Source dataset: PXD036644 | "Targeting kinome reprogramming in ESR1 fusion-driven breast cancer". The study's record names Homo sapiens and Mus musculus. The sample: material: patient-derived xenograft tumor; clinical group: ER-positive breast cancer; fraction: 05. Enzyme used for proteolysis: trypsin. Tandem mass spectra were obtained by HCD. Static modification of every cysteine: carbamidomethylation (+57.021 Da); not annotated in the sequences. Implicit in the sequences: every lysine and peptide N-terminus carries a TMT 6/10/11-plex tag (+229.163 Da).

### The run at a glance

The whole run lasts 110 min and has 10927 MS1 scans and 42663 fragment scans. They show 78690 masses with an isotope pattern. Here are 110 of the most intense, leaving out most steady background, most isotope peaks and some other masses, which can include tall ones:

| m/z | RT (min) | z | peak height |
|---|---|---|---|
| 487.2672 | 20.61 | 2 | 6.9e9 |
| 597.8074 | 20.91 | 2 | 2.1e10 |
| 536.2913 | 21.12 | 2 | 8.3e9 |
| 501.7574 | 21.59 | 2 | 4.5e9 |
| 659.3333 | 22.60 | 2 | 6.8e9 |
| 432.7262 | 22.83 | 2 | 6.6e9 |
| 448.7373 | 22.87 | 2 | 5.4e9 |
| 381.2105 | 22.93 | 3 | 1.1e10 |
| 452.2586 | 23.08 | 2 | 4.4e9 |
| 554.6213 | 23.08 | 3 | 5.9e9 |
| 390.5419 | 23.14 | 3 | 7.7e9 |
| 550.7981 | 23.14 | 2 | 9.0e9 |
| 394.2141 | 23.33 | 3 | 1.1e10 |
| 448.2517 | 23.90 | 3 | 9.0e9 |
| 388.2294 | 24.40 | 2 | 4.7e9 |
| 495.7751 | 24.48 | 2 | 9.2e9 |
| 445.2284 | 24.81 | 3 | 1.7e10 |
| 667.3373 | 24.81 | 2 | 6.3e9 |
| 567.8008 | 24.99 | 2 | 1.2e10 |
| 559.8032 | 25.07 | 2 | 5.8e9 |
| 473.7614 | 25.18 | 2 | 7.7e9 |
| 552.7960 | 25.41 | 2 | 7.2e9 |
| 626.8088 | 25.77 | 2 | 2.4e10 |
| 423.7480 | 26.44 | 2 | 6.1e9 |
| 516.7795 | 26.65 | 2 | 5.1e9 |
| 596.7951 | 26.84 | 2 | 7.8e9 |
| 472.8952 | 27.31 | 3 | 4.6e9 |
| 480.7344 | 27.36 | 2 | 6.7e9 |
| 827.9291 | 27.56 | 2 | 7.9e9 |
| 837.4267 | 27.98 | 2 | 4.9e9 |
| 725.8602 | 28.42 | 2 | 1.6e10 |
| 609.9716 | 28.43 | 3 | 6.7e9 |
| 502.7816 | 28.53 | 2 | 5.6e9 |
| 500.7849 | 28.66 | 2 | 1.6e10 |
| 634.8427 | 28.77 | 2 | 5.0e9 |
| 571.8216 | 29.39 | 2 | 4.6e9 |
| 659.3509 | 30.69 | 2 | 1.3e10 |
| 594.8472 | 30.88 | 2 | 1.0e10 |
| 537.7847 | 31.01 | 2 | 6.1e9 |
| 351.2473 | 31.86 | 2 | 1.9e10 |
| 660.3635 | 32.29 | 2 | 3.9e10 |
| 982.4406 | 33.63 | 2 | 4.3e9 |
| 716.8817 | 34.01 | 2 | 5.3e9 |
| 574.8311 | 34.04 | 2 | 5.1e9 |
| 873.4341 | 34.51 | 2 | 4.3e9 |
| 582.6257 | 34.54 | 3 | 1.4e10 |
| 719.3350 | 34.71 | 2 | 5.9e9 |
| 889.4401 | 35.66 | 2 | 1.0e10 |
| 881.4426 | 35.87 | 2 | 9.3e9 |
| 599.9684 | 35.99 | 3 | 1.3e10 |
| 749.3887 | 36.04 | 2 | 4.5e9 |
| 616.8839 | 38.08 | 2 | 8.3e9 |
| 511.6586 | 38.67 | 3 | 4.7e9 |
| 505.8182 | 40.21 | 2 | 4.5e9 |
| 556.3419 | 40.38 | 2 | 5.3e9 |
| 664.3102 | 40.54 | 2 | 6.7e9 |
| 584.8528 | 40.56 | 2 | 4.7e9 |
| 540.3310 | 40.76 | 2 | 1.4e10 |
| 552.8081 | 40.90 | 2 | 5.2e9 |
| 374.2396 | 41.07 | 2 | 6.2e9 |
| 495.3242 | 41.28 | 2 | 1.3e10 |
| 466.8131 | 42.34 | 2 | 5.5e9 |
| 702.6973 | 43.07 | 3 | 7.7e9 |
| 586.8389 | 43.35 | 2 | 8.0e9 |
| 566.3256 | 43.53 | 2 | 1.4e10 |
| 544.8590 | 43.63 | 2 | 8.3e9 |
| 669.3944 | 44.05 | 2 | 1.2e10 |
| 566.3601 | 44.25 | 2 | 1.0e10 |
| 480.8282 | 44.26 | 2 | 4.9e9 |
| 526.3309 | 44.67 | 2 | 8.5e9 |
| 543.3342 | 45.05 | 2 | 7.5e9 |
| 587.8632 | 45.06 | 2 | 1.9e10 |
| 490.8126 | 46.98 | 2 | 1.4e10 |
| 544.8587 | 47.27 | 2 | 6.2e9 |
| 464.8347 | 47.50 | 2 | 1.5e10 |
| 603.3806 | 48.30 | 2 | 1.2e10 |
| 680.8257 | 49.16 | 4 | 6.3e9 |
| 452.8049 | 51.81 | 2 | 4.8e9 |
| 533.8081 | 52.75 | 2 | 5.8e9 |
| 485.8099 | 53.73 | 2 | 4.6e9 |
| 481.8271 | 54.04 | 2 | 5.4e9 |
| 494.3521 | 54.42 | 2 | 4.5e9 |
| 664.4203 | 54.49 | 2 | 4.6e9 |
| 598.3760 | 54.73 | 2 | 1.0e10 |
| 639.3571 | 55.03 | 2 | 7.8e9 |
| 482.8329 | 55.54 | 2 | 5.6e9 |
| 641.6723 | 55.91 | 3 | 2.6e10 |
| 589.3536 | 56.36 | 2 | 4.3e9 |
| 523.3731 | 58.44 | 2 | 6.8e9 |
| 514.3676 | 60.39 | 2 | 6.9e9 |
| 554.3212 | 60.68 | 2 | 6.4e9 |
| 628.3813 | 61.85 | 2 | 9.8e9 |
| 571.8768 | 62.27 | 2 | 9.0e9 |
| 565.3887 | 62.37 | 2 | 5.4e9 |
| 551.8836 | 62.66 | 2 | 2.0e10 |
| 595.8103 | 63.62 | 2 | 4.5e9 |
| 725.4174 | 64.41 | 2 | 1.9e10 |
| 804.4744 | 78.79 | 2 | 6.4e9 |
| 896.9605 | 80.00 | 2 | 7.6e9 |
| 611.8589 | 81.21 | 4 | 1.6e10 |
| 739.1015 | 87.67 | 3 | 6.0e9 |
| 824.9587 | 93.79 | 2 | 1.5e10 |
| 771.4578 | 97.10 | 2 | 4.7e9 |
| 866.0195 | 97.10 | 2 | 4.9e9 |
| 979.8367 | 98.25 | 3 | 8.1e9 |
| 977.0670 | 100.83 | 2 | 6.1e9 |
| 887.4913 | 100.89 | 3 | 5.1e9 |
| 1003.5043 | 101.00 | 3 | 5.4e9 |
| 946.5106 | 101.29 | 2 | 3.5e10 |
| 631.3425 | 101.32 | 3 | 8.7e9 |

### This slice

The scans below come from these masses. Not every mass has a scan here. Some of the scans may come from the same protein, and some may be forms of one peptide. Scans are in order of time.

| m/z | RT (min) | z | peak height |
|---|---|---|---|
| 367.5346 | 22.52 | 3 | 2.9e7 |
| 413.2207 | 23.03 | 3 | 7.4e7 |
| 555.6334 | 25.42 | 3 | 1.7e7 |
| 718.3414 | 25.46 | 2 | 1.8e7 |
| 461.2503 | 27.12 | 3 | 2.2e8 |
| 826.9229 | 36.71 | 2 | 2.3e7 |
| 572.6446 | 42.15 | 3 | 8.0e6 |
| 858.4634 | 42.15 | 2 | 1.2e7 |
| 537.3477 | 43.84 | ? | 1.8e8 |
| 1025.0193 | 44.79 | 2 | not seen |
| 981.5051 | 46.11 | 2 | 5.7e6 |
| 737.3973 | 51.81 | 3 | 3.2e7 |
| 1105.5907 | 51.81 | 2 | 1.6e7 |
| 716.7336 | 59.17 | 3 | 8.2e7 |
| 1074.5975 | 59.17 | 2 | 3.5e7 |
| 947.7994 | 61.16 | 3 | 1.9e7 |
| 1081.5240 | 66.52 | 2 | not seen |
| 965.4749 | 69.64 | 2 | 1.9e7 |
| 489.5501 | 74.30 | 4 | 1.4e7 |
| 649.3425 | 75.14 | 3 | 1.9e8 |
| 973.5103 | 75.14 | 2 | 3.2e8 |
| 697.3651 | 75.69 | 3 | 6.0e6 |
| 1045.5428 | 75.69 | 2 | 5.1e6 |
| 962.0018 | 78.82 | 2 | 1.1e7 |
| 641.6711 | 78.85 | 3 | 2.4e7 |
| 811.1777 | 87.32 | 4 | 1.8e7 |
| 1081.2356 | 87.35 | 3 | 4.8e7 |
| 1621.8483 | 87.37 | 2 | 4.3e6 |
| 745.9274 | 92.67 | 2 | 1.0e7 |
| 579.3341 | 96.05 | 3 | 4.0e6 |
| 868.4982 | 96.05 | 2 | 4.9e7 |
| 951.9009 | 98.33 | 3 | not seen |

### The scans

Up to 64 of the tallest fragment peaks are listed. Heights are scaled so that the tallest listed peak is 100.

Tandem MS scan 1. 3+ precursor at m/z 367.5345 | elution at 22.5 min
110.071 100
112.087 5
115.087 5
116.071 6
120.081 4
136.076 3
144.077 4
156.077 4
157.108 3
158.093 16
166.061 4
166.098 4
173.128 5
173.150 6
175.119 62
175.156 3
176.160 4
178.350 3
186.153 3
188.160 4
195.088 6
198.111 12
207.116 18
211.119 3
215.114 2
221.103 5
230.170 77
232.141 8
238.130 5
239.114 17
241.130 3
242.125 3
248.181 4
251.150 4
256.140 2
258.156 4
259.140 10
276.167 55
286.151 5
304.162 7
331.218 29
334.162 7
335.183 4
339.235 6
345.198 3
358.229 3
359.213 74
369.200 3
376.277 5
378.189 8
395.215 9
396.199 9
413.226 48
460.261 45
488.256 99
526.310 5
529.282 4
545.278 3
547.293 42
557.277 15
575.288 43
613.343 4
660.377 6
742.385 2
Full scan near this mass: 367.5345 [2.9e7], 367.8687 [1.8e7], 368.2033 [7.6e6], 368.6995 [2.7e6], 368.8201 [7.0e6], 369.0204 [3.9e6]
Sequence: EESIHTR
Est. probability: 50%
Next best: EESLHTR (prob. 50%)
The sequence fits with Ile and with Leu.
Protein: Protein Jade-3 (JADE3, Q92613) (or a close relative)
Fragment matches, assuming the first: 110.071 is H immonium | 112.087 is R-NH3 immonium | 157.108 is y1-H2O | 158.093 is y1-NH3 | 175.119 is y1 | 198.111 is y3-H2O^2 | 207.116 is y3^2 | 211.119 is int HT-CO | 221.103 is int HT-H2O | 230.170 is cleaved tag | 239.114 is int HT | 251.150 is int IH | 258.156 is y2-H2O | 259.140 is y2-NH3 | 276.167 is y2 | 331.218 is a1 | 359.213 is b1 | 395.215 is y3-H2O | 396.199 is y3-NH3 | 413.226 is y3 | 460.261 is a2 | 488.256 is b2 | 526.310 is y4 | 547.293 is a3 | 557.277 is b3-H2O | 575.288 is b3 | 613.343 is y5 | 742.385 is y6

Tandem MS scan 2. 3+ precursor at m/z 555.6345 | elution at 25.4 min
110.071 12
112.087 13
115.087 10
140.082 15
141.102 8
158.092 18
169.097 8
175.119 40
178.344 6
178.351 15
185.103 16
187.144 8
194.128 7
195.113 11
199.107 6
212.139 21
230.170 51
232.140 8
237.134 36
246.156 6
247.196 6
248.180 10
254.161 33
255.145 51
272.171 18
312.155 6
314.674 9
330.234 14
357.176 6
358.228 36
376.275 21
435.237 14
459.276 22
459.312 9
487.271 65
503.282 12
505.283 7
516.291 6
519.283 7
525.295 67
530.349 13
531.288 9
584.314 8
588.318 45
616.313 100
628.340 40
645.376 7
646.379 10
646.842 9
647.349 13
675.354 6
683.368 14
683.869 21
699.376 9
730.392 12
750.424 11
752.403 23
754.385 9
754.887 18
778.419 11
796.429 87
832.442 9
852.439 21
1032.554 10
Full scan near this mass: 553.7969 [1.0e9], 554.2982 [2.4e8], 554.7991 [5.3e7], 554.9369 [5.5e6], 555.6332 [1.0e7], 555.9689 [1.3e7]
Sequence: QEEPRPAPTGTPR
Est. probability: 99%
Next best: n/a
Protein: LisH domain-containing protein ARMC9 (ARMC9, Q7Z3E5)
Fragment matches: 112.087 is R-NH3 immonium | 141.102 is int PA-CO | 158.092 is y1-NH3 | 169.097 is int PA | 175.119 is y1 | 199.107 is int PT | 230.170 is cleaved tag | 254.161 is y2-H2O | 255.145 is y2-NH3 | 272.171 is y2 | 314.674 is y6^2 | 330.234 is a1 | 357.176 is int PTGT | 358.228 is b1 | 435.237 is b5^2 | 459.276 is a2 | 487.271 is b2 | 516.291 is y10-H2O^2 | 519.283 is b7^2 | 525.295 is y10^2 | 531.288 is y5 | 588.318 is a3 | 616.313 is b3 | 628.340 is y6 | 646.842 is b10^2 | 647.349 is b10^2+i | 699.376 is y7 | 778.419 is y8-H2O | 796.429 is y8 | 852.439 is b5-NH3 | 1032.554 is y10-NH3

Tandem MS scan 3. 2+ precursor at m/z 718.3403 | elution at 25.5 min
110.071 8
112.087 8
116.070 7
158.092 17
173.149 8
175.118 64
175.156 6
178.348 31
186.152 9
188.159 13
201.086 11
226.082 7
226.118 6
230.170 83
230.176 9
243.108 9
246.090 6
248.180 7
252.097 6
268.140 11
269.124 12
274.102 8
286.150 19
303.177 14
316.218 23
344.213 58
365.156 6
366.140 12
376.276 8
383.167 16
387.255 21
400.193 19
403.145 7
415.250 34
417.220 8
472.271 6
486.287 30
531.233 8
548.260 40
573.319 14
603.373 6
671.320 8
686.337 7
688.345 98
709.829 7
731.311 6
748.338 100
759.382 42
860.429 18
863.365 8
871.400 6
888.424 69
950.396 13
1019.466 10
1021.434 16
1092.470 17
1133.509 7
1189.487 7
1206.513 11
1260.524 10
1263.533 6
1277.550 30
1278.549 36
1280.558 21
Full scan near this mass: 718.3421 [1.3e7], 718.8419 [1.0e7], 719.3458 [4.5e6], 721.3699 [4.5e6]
Sequence: NAASDAEMNQR
Est. probability: 99%
Next best: n/a
Protein: A-kinase anchor protein 13 (Akap13, E9Q394, Mus musculus)
Fragment matches: 112.087 is R-NH3 immonium | 158.092 is y1-NH3 | 175.118 is y1 | 201.086 is int AE | 230.170 is cleaved tag | 243.108 is int NQ | 246.090 is int MN | 274.102 is int ASD | 286.150 is y2-NH3 | 303.177 is y2 | 316.218 is a1 | 344.213 is b1 | 387.255 is a2 | 400.193 is y3-NH3 | 403.145 is int SDAE | 415.250 is b2 | 417.220 is y3 | 486.287 is b3 | 531.233 is y4-NH3 | 548.260 is y4 | 573.319 is b4 | 671.320 is b5-NH3 | 688.345 is b5 | 709.829 is p-NH3^2 | 731.311 is y6-NH3 | 748.338 is y6 | 759.382 is b6 | 860.429 is a7 | 863.365 is y7 | 871.400 is b7-NH3 | 888.424 is b7 | 950.396 is y8 | 1019.466 is b8 | 1021.434 is y9 | 1092.470 is y10 | 1133.509 is b9

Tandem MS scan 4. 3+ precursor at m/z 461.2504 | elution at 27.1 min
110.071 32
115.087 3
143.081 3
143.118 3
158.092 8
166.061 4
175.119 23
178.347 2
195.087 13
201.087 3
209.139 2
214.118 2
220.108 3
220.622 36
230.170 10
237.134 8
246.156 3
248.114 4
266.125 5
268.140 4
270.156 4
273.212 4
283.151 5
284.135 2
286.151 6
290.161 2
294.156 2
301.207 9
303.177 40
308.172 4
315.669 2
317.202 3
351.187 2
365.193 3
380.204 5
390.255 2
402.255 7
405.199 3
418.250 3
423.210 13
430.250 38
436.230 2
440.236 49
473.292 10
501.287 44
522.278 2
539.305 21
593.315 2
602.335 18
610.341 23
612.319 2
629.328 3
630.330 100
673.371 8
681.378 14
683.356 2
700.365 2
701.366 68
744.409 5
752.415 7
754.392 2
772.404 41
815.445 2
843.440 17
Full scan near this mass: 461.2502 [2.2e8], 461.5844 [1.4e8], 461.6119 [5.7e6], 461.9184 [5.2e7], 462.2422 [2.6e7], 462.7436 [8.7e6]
Sequence: AEAEAAAVHGAR
Est. probability: 99%
Next best: n/a
Protein: RNA-binding protein 26 (RBM26, Q5T8P6)
Fragment matches: 110.071 is H immonium | 115.087 is int AA-CO | 143.081 is int AA | 158.092 is y1-NH3 | 175.119 is y1 | 195.087 is int HG | 201.087 is int EA | 209.139 is int VH-CO | 214.118 is int AAA | 220.622 is y4^2 | 230.170 is cleaved tag | 237.134 is int VH | 246.156 is y2 | 266.125 is int HGA | 270.156 is y5^2 | 273.212 is a1 | 286.151 is y3-NH3 | 294.156 is int VHG | 301.207 is b1 | 303.177 is y3 | 308.172 is int AVH | 365.193 is int AVHG | 402.255 is a2 | 423.210 is y4-NH3 | 430.250 is b2 | 440.236 is y4 | 473.292 is a3 | 501.287 is b3 | 522.278 is y5-NH3 | 539.305 is y5 | 593.315 is y6-NH3 | 602.335 is a4 | 610.341 is y6 | 612.319 is b4-H2O | 630.330 is b4 | 673.371 is a5 | 681.378 is y7 | 683.356 is b5-H2O | 701.366 is b5 | 744.409 is a6 | 752.415 is y8 | 754.392 is b6-H2O | 772.404 is b6 | 815.445 is a7 | 843.440 is b7

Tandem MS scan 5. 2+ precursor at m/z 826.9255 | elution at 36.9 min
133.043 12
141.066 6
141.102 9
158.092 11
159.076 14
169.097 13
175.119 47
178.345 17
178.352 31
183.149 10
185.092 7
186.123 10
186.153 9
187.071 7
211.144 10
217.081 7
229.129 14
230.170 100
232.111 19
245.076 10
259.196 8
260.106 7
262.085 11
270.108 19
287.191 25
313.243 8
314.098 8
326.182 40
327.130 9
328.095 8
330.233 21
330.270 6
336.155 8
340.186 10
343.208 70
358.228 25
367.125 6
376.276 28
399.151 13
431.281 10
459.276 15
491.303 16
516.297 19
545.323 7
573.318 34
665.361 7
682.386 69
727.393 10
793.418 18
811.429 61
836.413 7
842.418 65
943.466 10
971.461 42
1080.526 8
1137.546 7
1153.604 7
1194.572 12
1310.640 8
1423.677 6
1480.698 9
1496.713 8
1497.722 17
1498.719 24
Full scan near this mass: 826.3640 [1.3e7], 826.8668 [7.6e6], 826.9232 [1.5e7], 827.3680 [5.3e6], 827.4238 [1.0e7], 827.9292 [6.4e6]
Sequence: GATGGPGDEPLEPAR
Est. probability: 99%
Next best: n/a
Protein: LIM domain-containing protein ajuba (AJUBA, Q96IF1)
Fragment matches: 141.066 is int TG-H2O | 141.102 is int PA-CO | 158.092 is y1-NH3 | 159.076 is int TG | 169.097 is int PA | 175.119 is y1 | 183.149 is int PL-CO | 211.144 is int PL | 217.081 is int DE-CO | 229.129 is y2-NH3 | 230.170 is cleaved tag | 245.076 is int DE | 259.196 is a1 | 270.108 is int PGD | 287.191 is b1 | 326.182 is y3-NH3 | 327.130 is int GPGD | 330.233 is a2 | 340.186 is int EPL | 343.208 is y3 | 358.228 is b2 | 399.151 is int PGDE | 431.281 is a3 | 459.276 is b3 | 516.297 is b4 | 545.323 is a5 | 573.318 is b5 | 665.361 is y6-NH3 | 682.386 is y6 | 727.393 is b7 | 793.418 is y7-H2O | 811.429 is y7 | 842.418 is b8 | 943.466 is a9 | 971.461 is b9 | 1080.526 is y10 | 1137.546 is y11 | 1194.572 is y12 | 1310.640 is b12

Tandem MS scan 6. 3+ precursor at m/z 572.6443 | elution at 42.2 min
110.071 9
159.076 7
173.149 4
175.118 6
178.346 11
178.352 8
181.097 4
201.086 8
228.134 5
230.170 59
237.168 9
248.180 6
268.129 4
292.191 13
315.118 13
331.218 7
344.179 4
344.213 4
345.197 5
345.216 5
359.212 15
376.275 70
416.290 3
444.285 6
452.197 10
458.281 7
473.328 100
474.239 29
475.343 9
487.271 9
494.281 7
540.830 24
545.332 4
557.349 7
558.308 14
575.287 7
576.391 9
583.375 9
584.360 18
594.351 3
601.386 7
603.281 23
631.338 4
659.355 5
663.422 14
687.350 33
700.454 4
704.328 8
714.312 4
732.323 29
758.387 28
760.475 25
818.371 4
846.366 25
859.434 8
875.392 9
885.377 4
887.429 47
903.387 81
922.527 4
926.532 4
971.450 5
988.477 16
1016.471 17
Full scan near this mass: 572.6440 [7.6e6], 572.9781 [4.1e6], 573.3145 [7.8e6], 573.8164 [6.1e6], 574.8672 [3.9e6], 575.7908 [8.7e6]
Sequence: EDEENGLVQPK
Est. probability: 99%
Next best: n/a
Protein: Protein Jade-3 (JADE3, Q92613)
Fragment matches: 228.134 is int VQ | 230.170 is cleaved tag | 237.168 is y2^2 | 331.218 is a1 | 359.212 is b1 | 376.275 is y1 | 473.328 is y2 | 474.239 is b2 | 575.287 is a3 | 583.375 is y3-H2O | 584.360 is y3-NH3 | 601.386 is y3 | 603.281 is b3 | 700.454 is y4 | 704.328 is a4 | 714.312 is b4-H2O | 732.323 is b4 | 818.371 is a5 | 846.366 is b5 | 875.392 is a6 | 885.377 is b6-H2O | 903.387 is b6 | 988.477 is a7 | 1016.471 is b7

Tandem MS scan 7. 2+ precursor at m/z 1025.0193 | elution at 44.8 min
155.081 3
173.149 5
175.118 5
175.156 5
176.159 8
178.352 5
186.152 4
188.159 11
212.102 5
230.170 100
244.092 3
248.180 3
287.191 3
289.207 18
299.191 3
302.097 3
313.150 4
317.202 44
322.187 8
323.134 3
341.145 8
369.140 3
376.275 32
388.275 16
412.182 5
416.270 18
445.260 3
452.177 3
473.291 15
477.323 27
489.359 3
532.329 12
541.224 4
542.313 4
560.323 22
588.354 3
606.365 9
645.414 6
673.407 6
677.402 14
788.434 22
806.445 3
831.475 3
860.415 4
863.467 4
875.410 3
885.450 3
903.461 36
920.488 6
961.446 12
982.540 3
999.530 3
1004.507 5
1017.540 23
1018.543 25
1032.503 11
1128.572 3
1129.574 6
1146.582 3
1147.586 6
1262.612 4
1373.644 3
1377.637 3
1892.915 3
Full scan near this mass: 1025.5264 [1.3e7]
Sequence: SVGSLDDEPGGEAETK
Est. probability: 99%
Next best: n/a
Protein: Elongation factor Ts, mitochondrial (TSFM, P43897)
Fragment matches: 155.081 is int PG | 212.102 is int PGG | 230.170 is cleaved tag | 244.092 is int GGE | 289.207 is a1 | 317.202 is b1 | 341.145 is int EPGG | 376.275 is y1 | 388.275 is a2 | 412.182 is int PGGEA | 416.270 is b2 | 473.291 is b3 | 477.323 is y2 | 532.329 is a4 | 541.224 is int PGGEAE | 542.313 is b4-H2O | 560.323 is b4 | 588.354 is y3-H2O | 606.365 is y3 | 645.414 is a5 | 673.407 is b5 | 677.402 is y4 | 788.434 is b6 | 806.445 is y5 | 863.467 is y6 | 885.450 is b7-H2O | 903.461 is b7 | 920.488 is y7 | 999.530 is y8-H2O | 1004.507 is a8 | 1017.540 is y8 | 1018.543 is y8+i | 1032.503 is b8 | 1128.572 is y9-H2O | 1146.582 is y9

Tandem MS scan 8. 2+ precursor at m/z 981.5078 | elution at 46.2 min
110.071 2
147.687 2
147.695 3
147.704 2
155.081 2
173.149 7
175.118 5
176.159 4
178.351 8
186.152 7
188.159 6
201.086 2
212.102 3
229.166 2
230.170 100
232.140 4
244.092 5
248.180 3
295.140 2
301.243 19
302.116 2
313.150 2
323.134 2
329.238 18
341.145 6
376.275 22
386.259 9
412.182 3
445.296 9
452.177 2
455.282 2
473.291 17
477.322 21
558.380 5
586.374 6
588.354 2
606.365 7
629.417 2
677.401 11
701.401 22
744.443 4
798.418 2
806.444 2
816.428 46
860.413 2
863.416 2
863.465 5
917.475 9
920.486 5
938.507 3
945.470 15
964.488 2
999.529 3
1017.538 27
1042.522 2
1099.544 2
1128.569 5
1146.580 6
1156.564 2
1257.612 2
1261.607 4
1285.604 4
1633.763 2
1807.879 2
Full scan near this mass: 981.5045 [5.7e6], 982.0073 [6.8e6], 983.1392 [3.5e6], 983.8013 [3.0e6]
Relative to scan 7, this peptide measures about 87.02 Da lighter. Recurring here: that scan's y2, y3, y4, y5, y6, y7, y8 and y9. Shifted by that mass: scan 7's b2 to 329.238 (b1 here), b3 to 386.259 (b2 here), b4 to 473.291 (b3 here), b5 to 586.374 (b4 here), b6 to 701.401 (b5 here).
Sequence: VGSLDDEPGGEAETK
Est. probability: 99%
Next best: n/a
Protein: Elongation factor Ts, mitochondrial (TSFM, P43897)
Fragment matches: 155.081 is int PG | 201.086 is int EA | 212.102 is int PGG | 230.170 is cleaved tag | 244.092 is int GGE | 301.243 is a1 | 329.238 is b1 | 341.145 is int EPGG | 376.275 is y1 | 386.259 is b2 | 412.182 is int PGGEA | 445.296 is a3 | 455.282 is b3-H2O | 473.291 is b3 | 477.322 is y2 | 558.380 is a4 | 586.374 is b4 | 588.354 is y3-H2O | 606.365 is y3 | 677.401 is y4 | 701.401 is b5 | 798.418 is b6-H2O | 806.444 is y5 | 816.428 is b6 | 863.465 is y6 | 917.475 is a7 | 920.486 is y7 | 945.470 is b7 | 999.529 is y8-H2O | 1017.538 is y8 | 1042.522 is b8 | 1099.544 is b9 | 1128.569 is y9-H2O | 1146.580 is y9 | 1156.564 is b10 | 1257.612 is a11 | 1261.607 is y10 | 1285.604 is b11 | 1633.763 is y14

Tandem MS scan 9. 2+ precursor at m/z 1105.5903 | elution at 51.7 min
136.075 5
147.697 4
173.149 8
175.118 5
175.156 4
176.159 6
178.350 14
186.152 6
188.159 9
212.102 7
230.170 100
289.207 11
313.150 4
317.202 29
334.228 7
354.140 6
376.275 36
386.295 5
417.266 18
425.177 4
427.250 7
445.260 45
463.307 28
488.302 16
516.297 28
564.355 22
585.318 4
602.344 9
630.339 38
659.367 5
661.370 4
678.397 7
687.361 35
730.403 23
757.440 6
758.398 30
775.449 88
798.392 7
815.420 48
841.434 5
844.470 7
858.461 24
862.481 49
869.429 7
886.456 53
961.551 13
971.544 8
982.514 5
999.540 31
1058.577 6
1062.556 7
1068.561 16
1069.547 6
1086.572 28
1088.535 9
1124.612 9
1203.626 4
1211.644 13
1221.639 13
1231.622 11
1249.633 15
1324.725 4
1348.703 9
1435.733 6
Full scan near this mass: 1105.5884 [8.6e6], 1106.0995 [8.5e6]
Sequence: SQANGAGALSYVSPNTSK
Est. probability: 99%
Next best: n/a
Protein: Poly(A)-specific ribonuclease PARN (PARN, O95453)
Fragment matches: 136.075 is Y immonium | 212.102 is int PN | 230.170 is cleaved tag | 289.207 is a1 | 313.150 is int PNT | 317.202 is b1 | 376.275 is y1 | 417.266 is a2 | 427.250 is b2-H2O | 445.260 is b2 | 463.307 is y2 | 488.302 is a3 | 516.297 is b3 | 564.355 is y3 | 602.344 is a4 | 630.339 is b4 | 659.367 is a5 | 661.370 is y4-NH3 | 678.397 is y4 | 687.361 is b5 | 730.403 is a6 | 757.440 is y5-H2O | 758.398 is b6 | 775.449 is y5 | 798.392 is b7-NH3 | 815.420 is b7 | 844.470 is y6-H2O | 858.461 is a8 | 862.481 is y6 | 869.429 is b8-NH3 | 886.456 is b8 | 961.551 is y7 | 971.544 is a9 | 982.514 is b9-NH3 | 999.540 is b9 | 1058.577 is a10 | 1068.561 is b10-H2O | 1069.547 is b10-NH3 | 1086.572 is b10 | 1124.612 is y8 | 1211.644 is y9 | 1221.639 is a11 | 1231.622 is b11-H2O | 1249.633 is b11 | 1324.725 is y10 | 1348.703 is b12 | 1435.733 is b13

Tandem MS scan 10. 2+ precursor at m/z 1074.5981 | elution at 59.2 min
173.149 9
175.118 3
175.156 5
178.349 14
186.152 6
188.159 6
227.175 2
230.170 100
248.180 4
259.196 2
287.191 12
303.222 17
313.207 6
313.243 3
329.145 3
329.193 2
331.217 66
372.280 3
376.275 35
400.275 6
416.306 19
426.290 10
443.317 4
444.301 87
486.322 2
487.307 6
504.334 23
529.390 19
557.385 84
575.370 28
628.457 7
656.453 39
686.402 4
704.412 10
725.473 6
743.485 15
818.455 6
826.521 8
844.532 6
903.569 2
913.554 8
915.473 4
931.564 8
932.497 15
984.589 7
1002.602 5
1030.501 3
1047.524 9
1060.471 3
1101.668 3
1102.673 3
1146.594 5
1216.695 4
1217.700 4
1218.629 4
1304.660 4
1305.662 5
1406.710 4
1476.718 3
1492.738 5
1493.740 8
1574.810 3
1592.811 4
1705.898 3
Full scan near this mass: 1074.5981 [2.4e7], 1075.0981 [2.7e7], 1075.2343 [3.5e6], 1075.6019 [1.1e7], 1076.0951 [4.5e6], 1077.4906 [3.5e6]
Sequence: TLLVSTSAVDNNEAQK
Est. probability: 99%
Next best: n/a
Protein: RNA-binding protein 26 (RBM26, Q5T8P6)
Fragment matches: 227.175 is int LL | 230.170 is cleaved tag | 303.222 is a1 | 329.145 is int VDN | 331.217 is b1 | 376.275 is y1 | 416.306 is a2 | 426.290 is b2-H2O | 444.301 is b2 | 486.322 is y2-H2O | 487.307 is y2-NH3 | 504.334 is y2 | 529.390 is a3 | 557.385 is b3 | 575.370 is y3 | 628.457 is a4 | 656.453 is b4 | 686.402 is y4-H2O | 704.412 is y4 | 725.473 is b5-H2O | 743.485 is b5 | 818.455 is y5 | 826.521 is b6-H2O | 844.532 is b6 | 903.569 is a7 | 913.554 is b7-H2O | 915.473 is y6-NH3 | 931.564 is b7 | 932.497 is y6 | 984.589 is b8-H2O | 1002.602 is b8 | 1030.501 is y7-NH3 | 1047.524 is y7 | 1101.668 is b9 | 1102.673 is b9+i | 1146.594 is y8 | 1216.695 is b10 | 1217.700 is b10+i | 1304.660 is y10 | 1305.662 is y10+i | 1492.738 is y12 | 1493.740 is y12+i

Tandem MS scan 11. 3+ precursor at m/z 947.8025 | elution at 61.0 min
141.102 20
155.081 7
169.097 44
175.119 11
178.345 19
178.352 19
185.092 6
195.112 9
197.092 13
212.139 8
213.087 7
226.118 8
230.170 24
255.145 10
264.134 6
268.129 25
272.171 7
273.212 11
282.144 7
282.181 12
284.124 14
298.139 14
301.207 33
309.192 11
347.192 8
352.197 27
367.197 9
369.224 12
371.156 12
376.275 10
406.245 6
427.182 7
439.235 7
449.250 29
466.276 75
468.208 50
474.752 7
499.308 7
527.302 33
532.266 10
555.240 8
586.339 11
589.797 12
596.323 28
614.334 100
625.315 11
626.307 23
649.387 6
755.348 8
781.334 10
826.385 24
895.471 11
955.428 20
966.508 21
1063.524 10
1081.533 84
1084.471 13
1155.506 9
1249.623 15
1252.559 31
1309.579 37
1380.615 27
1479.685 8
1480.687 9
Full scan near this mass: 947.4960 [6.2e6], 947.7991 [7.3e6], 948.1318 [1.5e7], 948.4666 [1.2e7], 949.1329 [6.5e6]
Sequence: APESPPSADPALVAGPAEEAECPPPR
Est. probability: 99%
Next best: n/a
Protein: DNA-directed RNA polymerase II subunit GRINL1A, isoforms 4/5 (POLR2M, Q6EEV4)
Fragment matches: 141.102 is int PA-CO | 155.081 is int GP | 169.097 is int PA | 175.119 is y1 | 185.092 is int SP | 195.112 is int PP | 213.087 is int DP | 226.118 is int AGP | 230.170 is cleaved tag | 255.145 is y2-NH3 | 264.134 is int SPP-H2O | 272.171 is y2 | 273.212 is a1 | 282.144 is int SPP | 282.181 is int PAL | 284.124 is int ADP | 298.139 is int PAE | 301.207 is b1 | 352.197 is y3-NH3 | 369.224 is y3 | 371.156 is int PSAD | 427.182 is int PAEE | 449.250 is y4-NH3 | 466.276 is y4 | 468.208 is int PPSAD | 499.308 is a3 | 527.302 is b3 | 586.339 is a4 | 596.323 is b4-H2O | 614.334 is b4 | 626.307 is y5 | 755.348 is y6 | 826.385 is y7 | 895.471 is b7 | 955.428 is y8 | 966.508 is b8 | 1063.524 is b9-H2O | 1081.533 is b9 | 1084.471 is y9 | 1155.506 is y10 | 1249.623 is b11 | 1252.559 is y11 | 1309.579 is y12 | 1380.615 is y13 | 1479.685 is y14 | 1480.687 is y14+i

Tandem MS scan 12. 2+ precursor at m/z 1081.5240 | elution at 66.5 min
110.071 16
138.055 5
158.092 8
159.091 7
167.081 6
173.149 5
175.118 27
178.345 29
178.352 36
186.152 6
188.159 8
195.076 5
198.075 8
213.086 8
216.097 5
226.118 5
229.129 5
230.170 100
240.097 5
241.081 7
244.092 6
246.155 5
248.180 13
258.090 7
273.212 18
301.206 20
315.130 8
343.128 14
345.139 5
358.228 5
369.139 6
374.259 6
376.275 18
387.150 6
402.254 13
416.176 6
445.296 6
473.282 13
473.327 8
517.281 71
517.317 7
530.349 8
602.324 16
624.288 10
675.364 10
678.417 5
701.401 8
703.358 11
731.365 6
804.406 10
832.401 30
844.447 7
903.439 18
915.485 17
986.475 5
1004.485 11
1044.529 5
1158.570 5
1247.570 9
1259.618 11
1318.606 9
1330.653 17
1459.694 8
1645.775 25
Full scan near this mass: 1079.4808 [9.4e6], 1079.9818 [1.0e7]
Sequence: ATDWEATNEAIEEQVAR
Est. probability: 90%
Next best: n/a
Protein: OTU domain-containing protein 5 (OTUD5, Q96G74)
Fragment matches: 158.092 is y1-NH3 | 159.091 is W immonium | 175.118 is y1 | 216.097 is int TN | 229.129 is y2-NH3 | 230.170 is cleaved tag | 244.092 is int NE | 246.155 is y2 | 273.212 is a1 | 301.206 is b1 | 315.130 is int NEA | 345.139 is int TNE | 369.139 is int EEQ-H2O | 374.259 is a2 | 387.150 is int EEQ | 402.254 is b2 | 416.176 is int EATN | 473.282 is y4 | 517.281 is b3 | 602.324 is y5 | 675.364 is a4 | 703.358 is b4 | 731.365 is y6 | 804.406 is a5 | 832.401 is b5 | 844.447 is y7 | 903.439 is b6 | 915.485 is y8 | 986.475 is b7-H2O | 1004.485 is b7 | 1044.529 is y9 | 1158.570 is y10 | 1247.570 is b9 | 1259.618 is y11 | 1318.606 is b10 | 1330.653 is y12 | 1459.694 is y13 | 1645.775 is y14

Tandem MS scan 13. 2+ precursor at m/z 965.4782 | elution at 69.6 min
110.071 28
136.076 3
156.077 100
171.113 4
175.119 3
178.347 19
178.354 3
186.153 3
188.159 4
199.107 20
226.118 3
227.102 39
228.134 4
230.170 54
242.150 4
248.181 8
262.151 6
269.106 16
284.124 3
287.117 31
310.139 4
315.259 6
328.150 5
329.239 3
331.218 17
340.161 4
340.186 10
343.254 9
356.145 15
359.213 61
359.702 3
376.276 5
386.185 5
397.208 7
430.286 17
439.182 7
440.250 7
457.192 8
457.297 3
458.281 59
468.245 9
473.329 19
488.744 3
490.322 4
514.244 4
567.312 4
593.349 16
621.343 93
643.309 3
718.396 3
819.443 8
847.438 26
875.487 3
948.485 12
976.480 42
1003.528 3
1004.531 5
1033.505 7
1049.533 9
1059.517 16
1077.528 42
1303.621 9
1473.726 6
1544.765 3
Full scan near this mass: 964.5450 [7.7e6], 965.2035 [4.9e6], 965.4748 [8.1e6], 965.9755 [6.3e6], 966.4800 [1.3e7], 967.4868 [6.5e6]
Sequence: EVYPEETPELGAVMH
Est. probability: 99%
Next best: n/a
Protein: Glycosaminoglycan xylosylkinase (FAM20B, O75063)
Fragment matches: 110.071 is H immonium | 136.076 is Y immonium | 156.077 is y1 | 171.113 is int LG | 199.107 is int TP | 227.102 is int PE | 228.134 is int GAV | 230.170 is cleaved tag | 242.150 is int LGA | 269.106 is y2-H2O | 287.117 is y2 | 310.139 is int ETP-H2O | 328.150 is int ETP | 331.218 is a1 | 340.186 is int PEL | 356.145 is int PEE | 359.213 is b1 | 386.185 is y3 | 397.208 is int PELG | 430.286 is a2 | 457.192 is int PEET | 458.281 is b2 | 468.245 is int PELGA | 514.244 is y5 | 567.312 is int PELGAV | 593.349 is a3 | 621.343 is b3 | 718.396 is b4 | 819.443 is a5 | 847.438 is b5 | 948.485 is a6 | 976.480 is b6 | 1049.533 is a7 | 1059.517 is b7-H2O | 1077.528 is b7 | 1303.621 is b9 | 1473.726 is b11 | 1544.765 is b12

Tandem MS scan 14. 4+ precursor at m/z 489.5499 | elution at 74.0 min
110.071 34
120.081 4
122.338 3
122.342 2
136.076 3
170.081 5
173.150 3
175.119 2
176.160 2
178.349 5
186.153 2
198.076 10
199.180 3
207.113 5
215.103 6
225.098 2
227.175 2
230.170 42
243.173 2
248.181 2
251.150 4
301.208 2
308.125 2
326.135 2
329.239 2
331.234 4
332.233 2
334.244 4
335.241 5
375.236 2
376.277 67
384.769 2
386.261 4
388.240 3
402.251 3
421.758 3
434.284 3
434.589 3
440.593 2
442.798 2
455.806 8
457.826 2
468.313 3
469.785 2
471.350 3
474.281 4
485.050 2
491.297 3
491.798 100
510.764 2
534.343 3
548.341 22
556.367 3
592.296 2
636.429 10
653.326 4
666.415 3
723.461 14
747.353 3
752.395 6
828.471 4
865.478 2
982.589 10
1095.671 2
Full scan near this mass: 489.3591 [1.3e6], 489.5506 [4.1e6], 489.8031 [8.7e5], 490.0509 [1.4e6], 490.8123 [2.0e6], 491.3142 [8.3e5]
Sequence: VRPTLADLHSFLK
Est. probability: 99%
Next best: n/a
Protein: Solute carrier family 12 member 3 (SLC12A3, P55017)
Fragment matches: 110.071 is H immonium | 120.081 is F immonium | 225.098 is int HS | 230.170 is cleaved tag | 243.173 is b2^2 | 251.150 is int LH | 329.239 is b1 | 376.277 is y1 | 421.758 is y5-H2O^2 | 434.284 is b6^2 | 440.593 is b10^3 | 468.313 is b2-NH3 | 471.350 is y2-H2O | 485.050 is p-H2O^4 | 491.798 is b7^2 | 548.341 is b8^2 | 636.429 is y3 | 666.415 is b4-NH3 | 723.461 is y4 | 982.589 is b7 | 1095.671 is b8

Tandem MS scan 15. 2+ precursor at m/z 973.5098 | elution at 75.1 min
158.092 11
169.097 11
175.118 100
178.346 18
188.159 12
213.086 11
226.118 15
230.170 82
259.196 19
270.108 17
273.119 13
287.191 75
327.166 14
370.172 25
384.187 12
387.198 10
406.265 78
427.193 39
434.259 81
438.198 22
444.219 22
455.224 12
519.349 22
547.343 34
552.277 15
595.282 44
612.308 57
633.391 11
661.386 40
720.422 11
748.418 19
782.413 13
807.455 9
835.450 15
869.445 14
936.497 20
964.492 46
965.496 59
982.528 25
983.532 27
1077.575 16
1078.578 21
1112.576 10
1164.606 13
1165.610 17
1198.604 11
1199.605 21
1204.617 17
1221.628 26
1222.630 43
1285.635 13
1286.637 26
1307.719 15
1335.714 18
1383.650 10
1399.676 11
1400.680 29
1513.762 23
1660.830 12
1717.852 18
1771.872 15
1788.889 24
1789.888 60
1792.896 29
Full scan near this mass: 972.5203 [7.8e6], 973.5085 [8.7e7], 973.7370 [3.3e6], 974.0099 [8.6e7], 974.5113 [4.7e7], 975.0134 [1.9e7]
Sequence: GFLNSSELSGLPAGPDR
Est. probability: 99%
Next best: n/a
Protein: Elongation factor Ts, mitochondrial (TSFM, P43897)
Fragment matches: 158.092 is y1-NH3 | 169.097 is int PA | 175.118 is y1 | 213.086 is int PD | 226.118 is int PAG | 230.170 is cleaved tag | 259.196 is a1 | 270.108 is int GPD | 273.119 is y2-NH3 | 287.191 is b1 | 370.172 is y3-NH3 | 387.198 is y3 | 406.265 is a2 | 427.193 is y4-NH3 | 434.259 is b2 | 438.198 is int PAGPD | 444.219 is y4 | 519.349 is a3 | 547.343 is b3 | 595.282 is y6-NH3 | 612.308 is y6 | 633.391 is a4 | 661.386 is b4 | 720.422 is a5 | 748.418 is b5 | 782.413 is y8 | 807.455 is a6 | 835.450 is b6 | 869.445 is y9 | 936.497 is a7 | 964.492 is b7 | 965.496 is y10-NH3 | 982.528 is y10 | 983.532 is y10+i | 1077.575 is b8 | 1164.606 is b9 | 1165.610 is b9+i | 1198.604 is y12 | 1221.628 is b10 | 1285.635 is y13 | 1399.676 is y14

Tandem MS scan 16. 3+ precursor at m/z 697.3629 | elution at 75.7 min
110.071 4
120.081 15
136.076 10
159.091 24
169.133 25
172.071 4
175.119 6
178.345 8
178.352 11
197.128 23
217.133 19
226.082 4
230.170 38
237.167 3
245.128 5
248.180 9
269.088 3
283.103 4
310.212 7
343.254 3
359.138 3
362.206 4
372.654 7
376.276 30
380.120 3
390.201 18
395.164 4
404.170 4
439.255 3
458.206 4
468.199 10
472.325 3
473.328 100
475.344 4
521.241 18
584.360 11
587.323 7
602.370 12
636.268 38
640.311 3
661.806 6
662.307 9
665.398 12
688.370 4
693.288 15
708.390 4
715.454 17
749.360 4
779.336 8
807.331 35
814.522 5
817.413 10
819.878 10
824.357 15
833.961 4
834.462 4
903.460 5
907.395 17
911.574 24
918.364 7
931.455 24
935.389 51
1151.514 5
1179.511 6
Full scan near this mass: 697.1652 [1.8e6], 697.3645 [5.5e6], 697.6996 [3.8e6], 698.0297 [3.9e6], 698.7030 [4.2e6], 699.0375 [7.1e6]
Sequence: CMDGNQPFPVLEPK
Est. probability: 99%
Next best: n/a
Protein: Liprin-beta-2 (PPFIBP2, Q8ND30)
Fragment matches: 120.081 is F immonium | 169.133 is int PV-CO | 172.071 is int GN | 197.128 is int PV | 217.133 is int PF-CO | 230.170 is cleaved tag | 237.167 is y2^2 | 245.128 is int PF | 310.212 is int PVL | 362.206 is a1 | 376.276 is y1 | 390.201 is b1 | 439.255 is int PVLE | 473.328 is y2 | 521.241 is b2 | 584.360 is y3-H2O | 602.370 is y3 | 636.268 is b3 | 693.288 is b4 | 715.454 is y4 | 779.336 is a5 | 807.331 is b5 | 814.522 is y5 | 907.395 is a6 | 911.574 is y6 | 918.364 is b6-NH3 | 935.389 is b6 | 1151.514 is a8 | 1179.511 is b8

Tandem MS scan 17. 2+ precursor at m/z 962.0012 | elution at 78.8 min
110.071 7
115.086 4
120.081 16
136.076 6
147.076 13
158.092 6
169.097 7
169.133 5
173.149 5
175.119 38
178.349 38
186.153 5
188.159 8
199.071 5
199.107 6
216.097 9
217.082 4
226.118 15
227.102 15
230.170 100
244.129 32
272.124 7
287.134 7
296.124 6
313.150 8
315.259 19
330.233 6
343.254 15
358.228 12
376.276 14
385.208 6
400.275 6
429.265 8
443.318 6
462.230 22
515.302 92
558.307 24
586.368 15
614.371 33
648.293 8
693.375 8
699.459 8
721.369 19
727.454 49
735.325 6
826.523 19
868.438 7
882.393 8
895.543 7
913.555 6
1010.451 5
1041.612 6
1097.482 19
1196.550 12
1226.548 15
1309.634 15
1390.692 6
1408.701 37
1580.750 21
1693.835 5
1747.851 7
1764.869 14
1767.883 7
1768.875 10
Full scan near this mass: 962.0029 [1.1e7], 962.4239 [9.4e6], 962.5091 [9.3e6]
Sequence: IGDVLVSQFSGESAER
Est. probability: 99%
Next best: n/a
Protein: A-kinase anchor protein 13 (Akap13, E9Q394, Mus musculus)
Fragment matches: 120.081 is F immonium | 158.092 is y1-NH3 | 175.119 is y1 | 199.071 is int ES-H2O | 216.097 is int SQ | 217.082 is int ES | 230.170 is cleaved tag | 272.124 is int GDV | 287.134 is y2-NH3 | 315.259 is a1 | 343.254 is b1 | 385.208 is int GDVL | 400.275 is b2 | 462.230 is y4 | 515.302 is b3 | 614.371 is b4 | 648.293 is y6 | 699.459 is a5 | 727.454 is b5 | 735.325 is y7 | 826.523 is b6 | 882.393 is y8 | 895.543 is b7-H2O | 913.555 is b7 | 1010.451 is y9 | 1041.612 is b8 | 1097.482 is y10 | 1196.550 is y11 | 1309.634 is y12 | 1390.692 is y13-H2O | 1408.701 is y13 | 1580.750 is y15

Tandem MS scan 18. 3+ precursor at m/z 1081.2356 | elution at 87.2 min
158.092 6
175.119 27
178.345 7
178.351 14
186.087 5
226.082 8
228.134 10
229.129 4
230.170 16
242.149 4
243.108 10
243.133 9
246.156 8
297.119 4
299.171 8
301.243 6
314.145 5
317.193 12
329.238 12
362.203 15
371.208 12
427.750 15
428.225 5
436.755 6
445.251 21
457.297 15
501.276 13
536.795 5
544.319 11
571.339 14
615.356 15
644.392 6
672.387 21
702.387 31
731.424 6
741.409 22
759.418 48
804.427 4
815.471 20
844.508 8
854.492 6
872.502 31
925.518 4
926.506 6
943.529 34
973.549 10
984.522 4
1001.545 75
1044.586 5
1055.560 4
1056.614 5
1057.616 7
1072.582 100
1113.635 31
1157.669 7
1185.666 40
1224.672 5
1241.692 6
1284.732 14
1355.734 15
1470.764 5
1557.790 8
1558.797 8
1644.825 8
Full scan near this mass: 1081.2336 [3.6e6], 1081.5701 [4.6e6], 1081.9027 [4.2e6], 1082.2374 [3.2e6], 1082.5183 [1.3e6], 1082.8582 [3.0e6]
Sequence: VQNTSLEAIVQNASSDNQGIQLSAVQAAR
Est. probability: 99%
Next best: n/a
Protein: Importin subunit alpha-3 (KPNA4, O00629)
Fragment matches: 158.092 is y1-NH3 | 175.119 is y1 | 186.087 is int NA | 228.134 is int VQ | 229.129 is y2-NH3 | 230.170 is cleaved tag | 242.149 is int IQ | 243.108 is int QN | 243.133 is int LE | 246.156 is y2 | 299.171 is int QGI | 301.243 is a1 | 314.145 is int QNA | 317.193 is y3 | 329.238 is b1 | 428.225 is y4-NH3 | 445.251 is y4 | 457.297 is b2 | 544.319 is y5 | 571.339 is b3 | 615.356 is y6 | 644.392 is a4 | 672.387 is b4 | 702.387 is y7 | 731.424 is a5 | 741.409 is b5-H2O | 759.418 is b5 | 815.471 is y8 | 844.508 is a6 | 854.492 is b6-H2O | 872.502 is b6 | 925.518 is y9-H2O | 926.506 is y9-NH3 | 943.529 is y9 | 973.549 is a7 | 984.522 is b7-NH3 | 1001.545 is b7 | 1044.586 is a8 | 1055.560 is b8-NH3 | 1056.614 is y10 | 1057.616 is y10+i | 1072.582 is b8 | 1113.635 is y11 | 1157.669 is a9 | 1185.666 is b9 | 1224.672 is y12-NH3 | 1241.692 is y12 | 1284.732 is b10 | 1355.734 is y13 | 1470.764 is y14 | 1557.790 is y15 | 1558.797 is y15+i | 1644.825 is y16

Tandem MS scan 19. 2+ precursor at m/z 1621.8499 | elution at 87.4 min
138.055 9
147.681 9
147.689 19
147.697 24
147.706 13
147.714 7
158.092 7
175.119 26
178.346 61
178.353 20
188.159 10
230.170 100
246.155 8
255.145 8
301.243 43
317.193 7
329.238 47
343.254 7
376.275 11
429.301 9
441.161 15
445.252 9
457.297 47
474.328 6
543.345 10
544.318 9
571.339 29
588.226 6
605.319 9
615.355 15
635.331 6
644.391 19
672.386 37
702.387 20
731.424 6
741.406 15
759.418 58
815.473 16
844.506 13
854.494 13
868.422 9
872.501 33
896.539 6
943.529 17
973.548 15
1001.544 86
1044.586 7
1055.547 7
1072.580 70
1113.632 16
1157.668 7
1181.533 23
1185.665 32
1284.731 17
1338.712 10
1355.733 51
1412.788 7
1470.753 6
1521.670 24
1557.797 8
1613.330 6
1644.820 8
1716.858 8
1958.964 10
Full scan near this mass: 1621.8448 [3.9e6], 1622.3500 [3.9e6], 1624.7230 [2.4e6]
Sequence: VQNTSLEAIVQNASSDNQGIQLSAVQAAR via the M+1 peak
Est. probability: 95%
Next best: n/a
Protein: Importin subunit alpha-3 (KPNA4, O00629)
Fragment matches: 158.092 is y1-NH3 | 175.119 is y1 | 230.170 is cleaved tag | 246.155 is y2 | 301.243 is a1 | 317.193 is y3 | 329.238 is b1 | 429.301 is a2 | 445.252 is y4 | 457.297 is b2 | 543.345 is a3 | 544.318 is y5 | 571.339 is b3 | 615.355 is y6 | 644.391 is a4 | 672.386 is b4 | 702.387 is y7 | 731.424 is a5 | 741.406 is b5-H2O | 759.418 is b5 | 815.473 is y8 | 844.506 is a6 | 854.494 is b6-H2O | 872.501 is b6 | 943.529 is y9 | 973.548 is a7 | 1001.544 is b7 | 1044.586 is a8 | 1055.547 is b8-NH3 | 1072.580 is b8 | 1113.632 is y11 | 1157.668 is a9 | 1185.665 is b9 | 1284.731 is b10 | 1338.712 is y13-NH3 | 1355.733 is y13 | 1412.788 is b11 | 1470.753 is y14 | 1557.797 is y15 | 1644.820 is y16

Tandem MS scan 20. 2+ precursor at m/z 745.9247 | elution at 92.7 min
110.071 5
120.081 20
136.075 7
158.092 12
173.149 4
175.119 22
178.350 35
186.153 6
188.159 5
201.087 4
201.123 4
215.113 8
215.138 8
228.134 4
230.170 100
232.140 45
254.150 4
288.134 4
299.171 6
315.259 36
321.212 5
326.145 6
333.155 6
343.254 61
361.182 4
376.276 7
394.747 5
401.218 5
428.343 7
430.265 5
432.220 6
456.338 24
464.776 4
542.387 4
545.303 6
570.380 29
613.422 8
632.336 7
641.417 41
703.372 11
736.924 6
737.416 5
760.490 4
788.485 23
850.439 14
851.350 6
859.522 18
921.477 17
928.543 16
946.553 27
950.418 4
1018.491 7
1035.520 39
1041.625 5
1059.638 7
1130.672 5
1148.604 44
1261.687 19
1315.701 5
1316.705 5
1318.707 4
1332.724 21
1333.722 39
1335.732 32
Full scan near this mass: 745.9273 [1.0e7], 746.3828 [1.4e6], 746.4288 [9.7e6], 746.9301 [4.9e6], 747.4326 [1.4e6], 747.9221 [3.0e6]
Sequence: LINAFASLAEGR
Est. probability: 90%
Next best: n/a
Protein: LisH domain-containing protein ARMC9 (ARMC9, Q7Z3E5)
Fragment matches: 120.081 is F immonium | 158.092 is y1-NH3 | 175.119 is y1 | 201.087 is int AE | 201.123 is int SL | 215.113 is y2-NH3 | 228.134 is int IN | 230.170 is cleaved tag | 232.140 is y2 | 299.171 is int INA | 315.259 is a1 | 333.155 is int NAF | 343.254 is b1 | 361.182 is y3 | 428.343 is a2 | 432.220 is y4 | 456.338 is b2 | 542.387 is a3 | 545.303 is y5 | 570.380 is b3 | 613.422 is a4 | 632.336 is y6 | 641.417 is b4 | 703.372 is y7 | 736.924 is p-H2O^2 | 737.416 is p-NH3^2 | 760.490 is a5 | 788.485 is b5 | 850.439 is y8 | 859.522 is b6 | 921.477 is y9 | 928.543 is b7-H2O | 946.553 is b7 | 1018.491 is y10-NH3 | 1035.520 is y10 | 1041.625 is b8-H2O | 1059.638 is b8 | 1130.672 is b9 | 1148.604 is y11

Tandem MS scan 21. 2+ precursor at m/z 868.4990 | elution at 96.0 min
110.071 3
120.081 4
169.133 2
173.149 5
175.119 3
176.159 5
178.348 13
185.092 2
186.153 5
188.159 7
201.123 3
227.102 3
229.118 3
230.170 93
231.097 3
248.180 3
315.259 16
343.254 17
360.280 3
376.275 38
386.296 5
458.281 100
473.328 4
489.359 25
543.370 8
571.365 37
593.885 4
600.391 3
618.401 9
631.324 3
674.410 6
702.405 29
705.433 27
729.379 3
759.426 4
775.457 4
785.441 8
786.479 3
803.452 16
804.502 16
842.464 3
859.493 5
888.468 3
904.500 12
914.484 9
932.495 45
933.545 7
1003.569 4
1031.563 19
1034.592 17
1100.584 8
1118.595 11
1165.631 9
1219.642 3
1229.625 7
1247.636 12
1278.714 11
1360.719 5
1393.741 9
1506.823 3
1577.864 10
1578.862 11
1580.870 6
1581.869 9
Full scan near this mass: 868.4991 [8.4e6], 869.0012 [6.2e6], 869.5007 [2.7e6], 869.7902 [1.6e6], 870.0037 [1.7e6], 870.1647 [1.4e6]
Sequence: LDLMTEVSELK
Est. probability: 99%
Next best: n/a
Protein: Liprin-beta-2 (PPFIBP2, Q8ND30)
Fragment matches: 201.123 is int DL-CO | 229.118 is int DL | 230.170 is cleaved tag | 231.097 is int TE | 315.259 is a1 | 343.254 is b1 | 376.275 is y1 | 458.281 is b2 | 489.359 is y2 | 543.370 is a3 | 571.365 is b3 | 600.391 is y3-H2O | 618.401 is y3 | 674.410 is a4 | 702.405 is b4 | 705.433 is y4 | 775.457 is a5 | 785.441 is b5-H2O | 803.452 is b5 | 804.502 is y5 | 859.493 is p-H2O^2 | 904.500 is a6 | 914.484 is b6-H2O | 932.495 is b6 | 933.545 is y6 | 1003.569 is a7 | 1031.563 is b7 | 1034.592 is y7 | 1100.584 is b8-H2O | 1118.595 is b8 | 1165.631 is y8 | 1219.642 is a9 | 1229.625 is b9-H2O | 1247.636 is b9 | 1278.714 is y9 | 1360.719 is b10 | 1393.741 is y10

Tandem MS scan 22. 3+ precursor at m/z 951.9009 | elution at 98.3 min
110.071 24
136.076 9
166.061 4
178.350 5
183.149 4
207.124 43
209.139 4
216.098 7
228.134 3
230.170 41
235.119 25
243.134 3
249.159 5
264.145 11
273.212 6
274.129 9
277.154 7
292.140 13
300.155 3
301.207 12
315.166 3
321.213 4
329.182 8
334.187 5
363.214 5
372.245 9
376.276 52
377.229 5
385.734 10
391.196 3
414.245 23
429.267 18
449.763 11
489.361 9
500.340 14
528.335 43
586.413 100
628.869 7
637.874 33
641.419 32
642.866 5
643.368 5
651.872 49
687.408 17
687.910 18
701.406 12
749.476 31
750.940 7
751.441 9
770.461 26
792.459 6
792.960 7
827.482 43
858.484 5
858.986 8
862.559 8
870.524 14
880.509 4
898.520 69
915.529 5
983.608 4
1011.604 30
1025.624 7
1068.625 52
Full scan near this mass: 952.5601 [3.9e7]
Sequence: AAGVLEGALGPHVVTNLYLYPIK
Est. probability: 90%
Next best: n/a
Protein: Molybdenum cofactor sulfurase (MOCOS, Q96EN8)
Fragment matches: 110.071 is H immonium | 136.076 is Y immonium | 207.124 is int PH-CO | 216.098 is int TN | 228.134 is int NL | 230.170 is cleaved tag | 235.119 is int PH | 243.134 is int LE | 249.159 is int LY-CO | 273.212 is a1 | 277.154 is int LY | 292.140 is int GPH | 300.155 is int LEG | 301.207 is b1 | 315.166 is int VTN | 329.182 is int TNL | 334.187 is int PHV | 372.245 is b2 | 376.276 is y1 | 391.196 is int NLY | 429.267 is b3 | 489.361 is y2 | 500.340 is a4 | 528.335 is b4 | 586.413 is y3 | 641.419 is b5 | 642.866 is b12-H2O^2 | 643.368 is b12-H2O^2+i | 651.872 is b12^2 | 701.406 is b13^2 | 749.476 is y4 | 750.940 is b14^2 | 751.441 is b14^2+i | 770.461 is b6 | 792.459 is b15-H2O^2 | 792.960 is b15-H2O^2+i | 827.482 is b7 | 858.484 is b16^2 | 858.986 is b16^2+i | 862.559 is y5 | 870.524 is a8 | 880.509 is b8-H2O | 898.520 is b8 | 983.608 is a9 | 1011.604 is b9 | 1025.624 is y6 | 1068.625 is b10

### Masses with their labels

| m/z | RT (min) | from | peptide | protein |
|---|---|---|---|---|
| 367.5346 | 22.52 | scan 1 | EESIHTR (I or L uncertain) | JADE3 (or a close relative) |
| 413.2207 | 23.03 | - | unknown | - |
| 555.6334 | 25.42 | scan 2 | QEEPRPAPTGTPR | ARMC9 |
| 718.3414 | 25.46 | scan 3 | NAASDAEMNQR | Akap13 |
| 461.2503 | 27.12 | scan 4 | AEAEAAAVHGAR | RBM26 |
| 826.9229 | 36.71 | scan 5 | GATGGPGDEPLEPAR | AJUBA |
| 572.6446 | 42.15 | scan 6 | EDEENGLVQPK | JADE3 |
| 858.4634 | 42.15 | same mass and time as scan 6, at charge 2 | EDEENGLVQPK | JADE3 |
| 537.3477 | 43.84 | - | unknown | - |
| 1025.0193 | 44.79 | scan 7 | SVGSLDDEPGGEAETK | TSFM |
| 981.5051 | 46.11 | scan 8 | VGSLDDEPGGEAETK | TSFM |
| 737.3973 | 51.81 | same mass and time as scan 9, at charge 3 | SQANGAGALSYVSPNTSK | PARN |
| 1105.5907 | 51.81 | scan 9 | SQANGAGALSYVSPNTSK | PARN |
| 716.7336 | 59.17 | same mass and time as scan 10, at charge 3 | TLLVSTSAVDNNEAQK | RBM26 |
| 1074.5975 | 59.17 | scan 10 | TLLVSTSAVDNNEAQK | RBM26 |
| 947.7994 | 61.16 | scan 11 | APESPPSADPALVAGPAEEAECPPPR | POLR2M |
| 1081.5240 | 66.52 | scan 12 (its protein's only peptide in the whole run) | ATDWEATNEAIEEQVAR | OTUD5 (rests on one peptide) |
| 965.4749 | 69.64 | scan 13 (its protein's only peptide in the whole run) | EVYPEETPELGAVMH | FAM20B (rests on one peptide) |
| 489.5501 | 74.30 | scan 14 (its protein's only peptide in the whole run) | VRPTLADLHSFLK | SLC12A3 (rests on one peptide) |
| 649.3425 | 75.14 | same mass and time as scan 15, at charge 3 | GFLNSSELSGLPAGPDR | TSFM |
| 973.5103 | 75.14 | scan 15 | GFLNSSELSGLPAGPDR | TSFM |
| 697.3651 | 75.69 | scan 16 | CMDGNQPFPVLEPK | PPFIBP2 |
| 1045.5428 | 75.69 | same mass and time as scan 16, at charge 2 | CMDGNQPFPVLEPK | PPFIBP2 |
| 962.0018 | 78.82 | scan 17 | IGDVLVSQFSGESAER | Akap13 |
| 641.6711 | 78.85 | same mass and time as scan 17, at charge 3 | IGDVLVSQFSGESAER | Akap13 |
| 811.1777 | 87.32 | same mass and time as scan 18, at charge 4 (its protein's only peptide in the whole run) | VQNTSLEAIVQNASSDNQGIQLSAVQAAR | KPNA4 (rests on one peptide) |
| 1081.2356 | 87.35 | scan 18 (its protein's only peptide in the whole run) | VQNTSLEAIVQNASSDNQGIQLSAVQAAR | KPNA4 (rests on one peptide) |
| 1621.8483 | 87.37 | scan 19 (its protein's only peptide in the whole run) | VQNTSLEAIVQNASSDNQGIQLSAVQAAR via the M+1 peak | KPNA4 (rests on one peptide) |
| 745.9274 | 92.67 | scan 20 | LINAFASLAEGR | ARMC9 |
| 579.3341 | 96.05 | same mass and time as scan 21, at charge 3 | LDLMTEVSELK | PPFIBP2 |
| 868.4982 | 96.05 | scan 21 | LDLMTEVSELK | PPFIBP2 |
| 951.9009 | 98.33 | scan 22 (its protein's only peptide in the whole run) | AAGVLEGALGPHVVTNLYLYPIK | MOCOS (rests on one peptide) |

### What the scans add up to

- Scans 1 and 6: 2 peptides of Protein Jade-3 (JADE3, Q92613). These scans cover residues 451-468 of its 823 residues. 1 of the peptides could also come from a close relative.
- Scans 2 and 20: 2 peptides of LisH domain-containing protein ARMC9 (ARMC9, Q7Z3E5). These scans cover residues 394-405 and 726-738 of its 818 residues.
- Scans 3 and 17: 2 peptides of A-kinase anchor protein 13 (Akap13, E9Q394, Mus musculus). These scans cover residues 1538-1548 and 2040-2055 of its 2776 residues.
- Scans 4 and 10: 2 peptides of RNA-binding protein 26 (RBM26, Q5T8P6). These scans cover residues 710-725 and 936-947 of its 1007 residues.
- Scans 7, 8 and 15: 3 peptides of Elongation factor Ts, mitochondrial (TSFM, P43897). These scans cover residues 162-178 and 267-282 of its 325 residues.
- Scans 16 and 21: 2 peptides of Liprin-beta-2 (PPFIBP2, Q8ND30). These scans cover residues 175-185 and 399-412 of its 876 residues.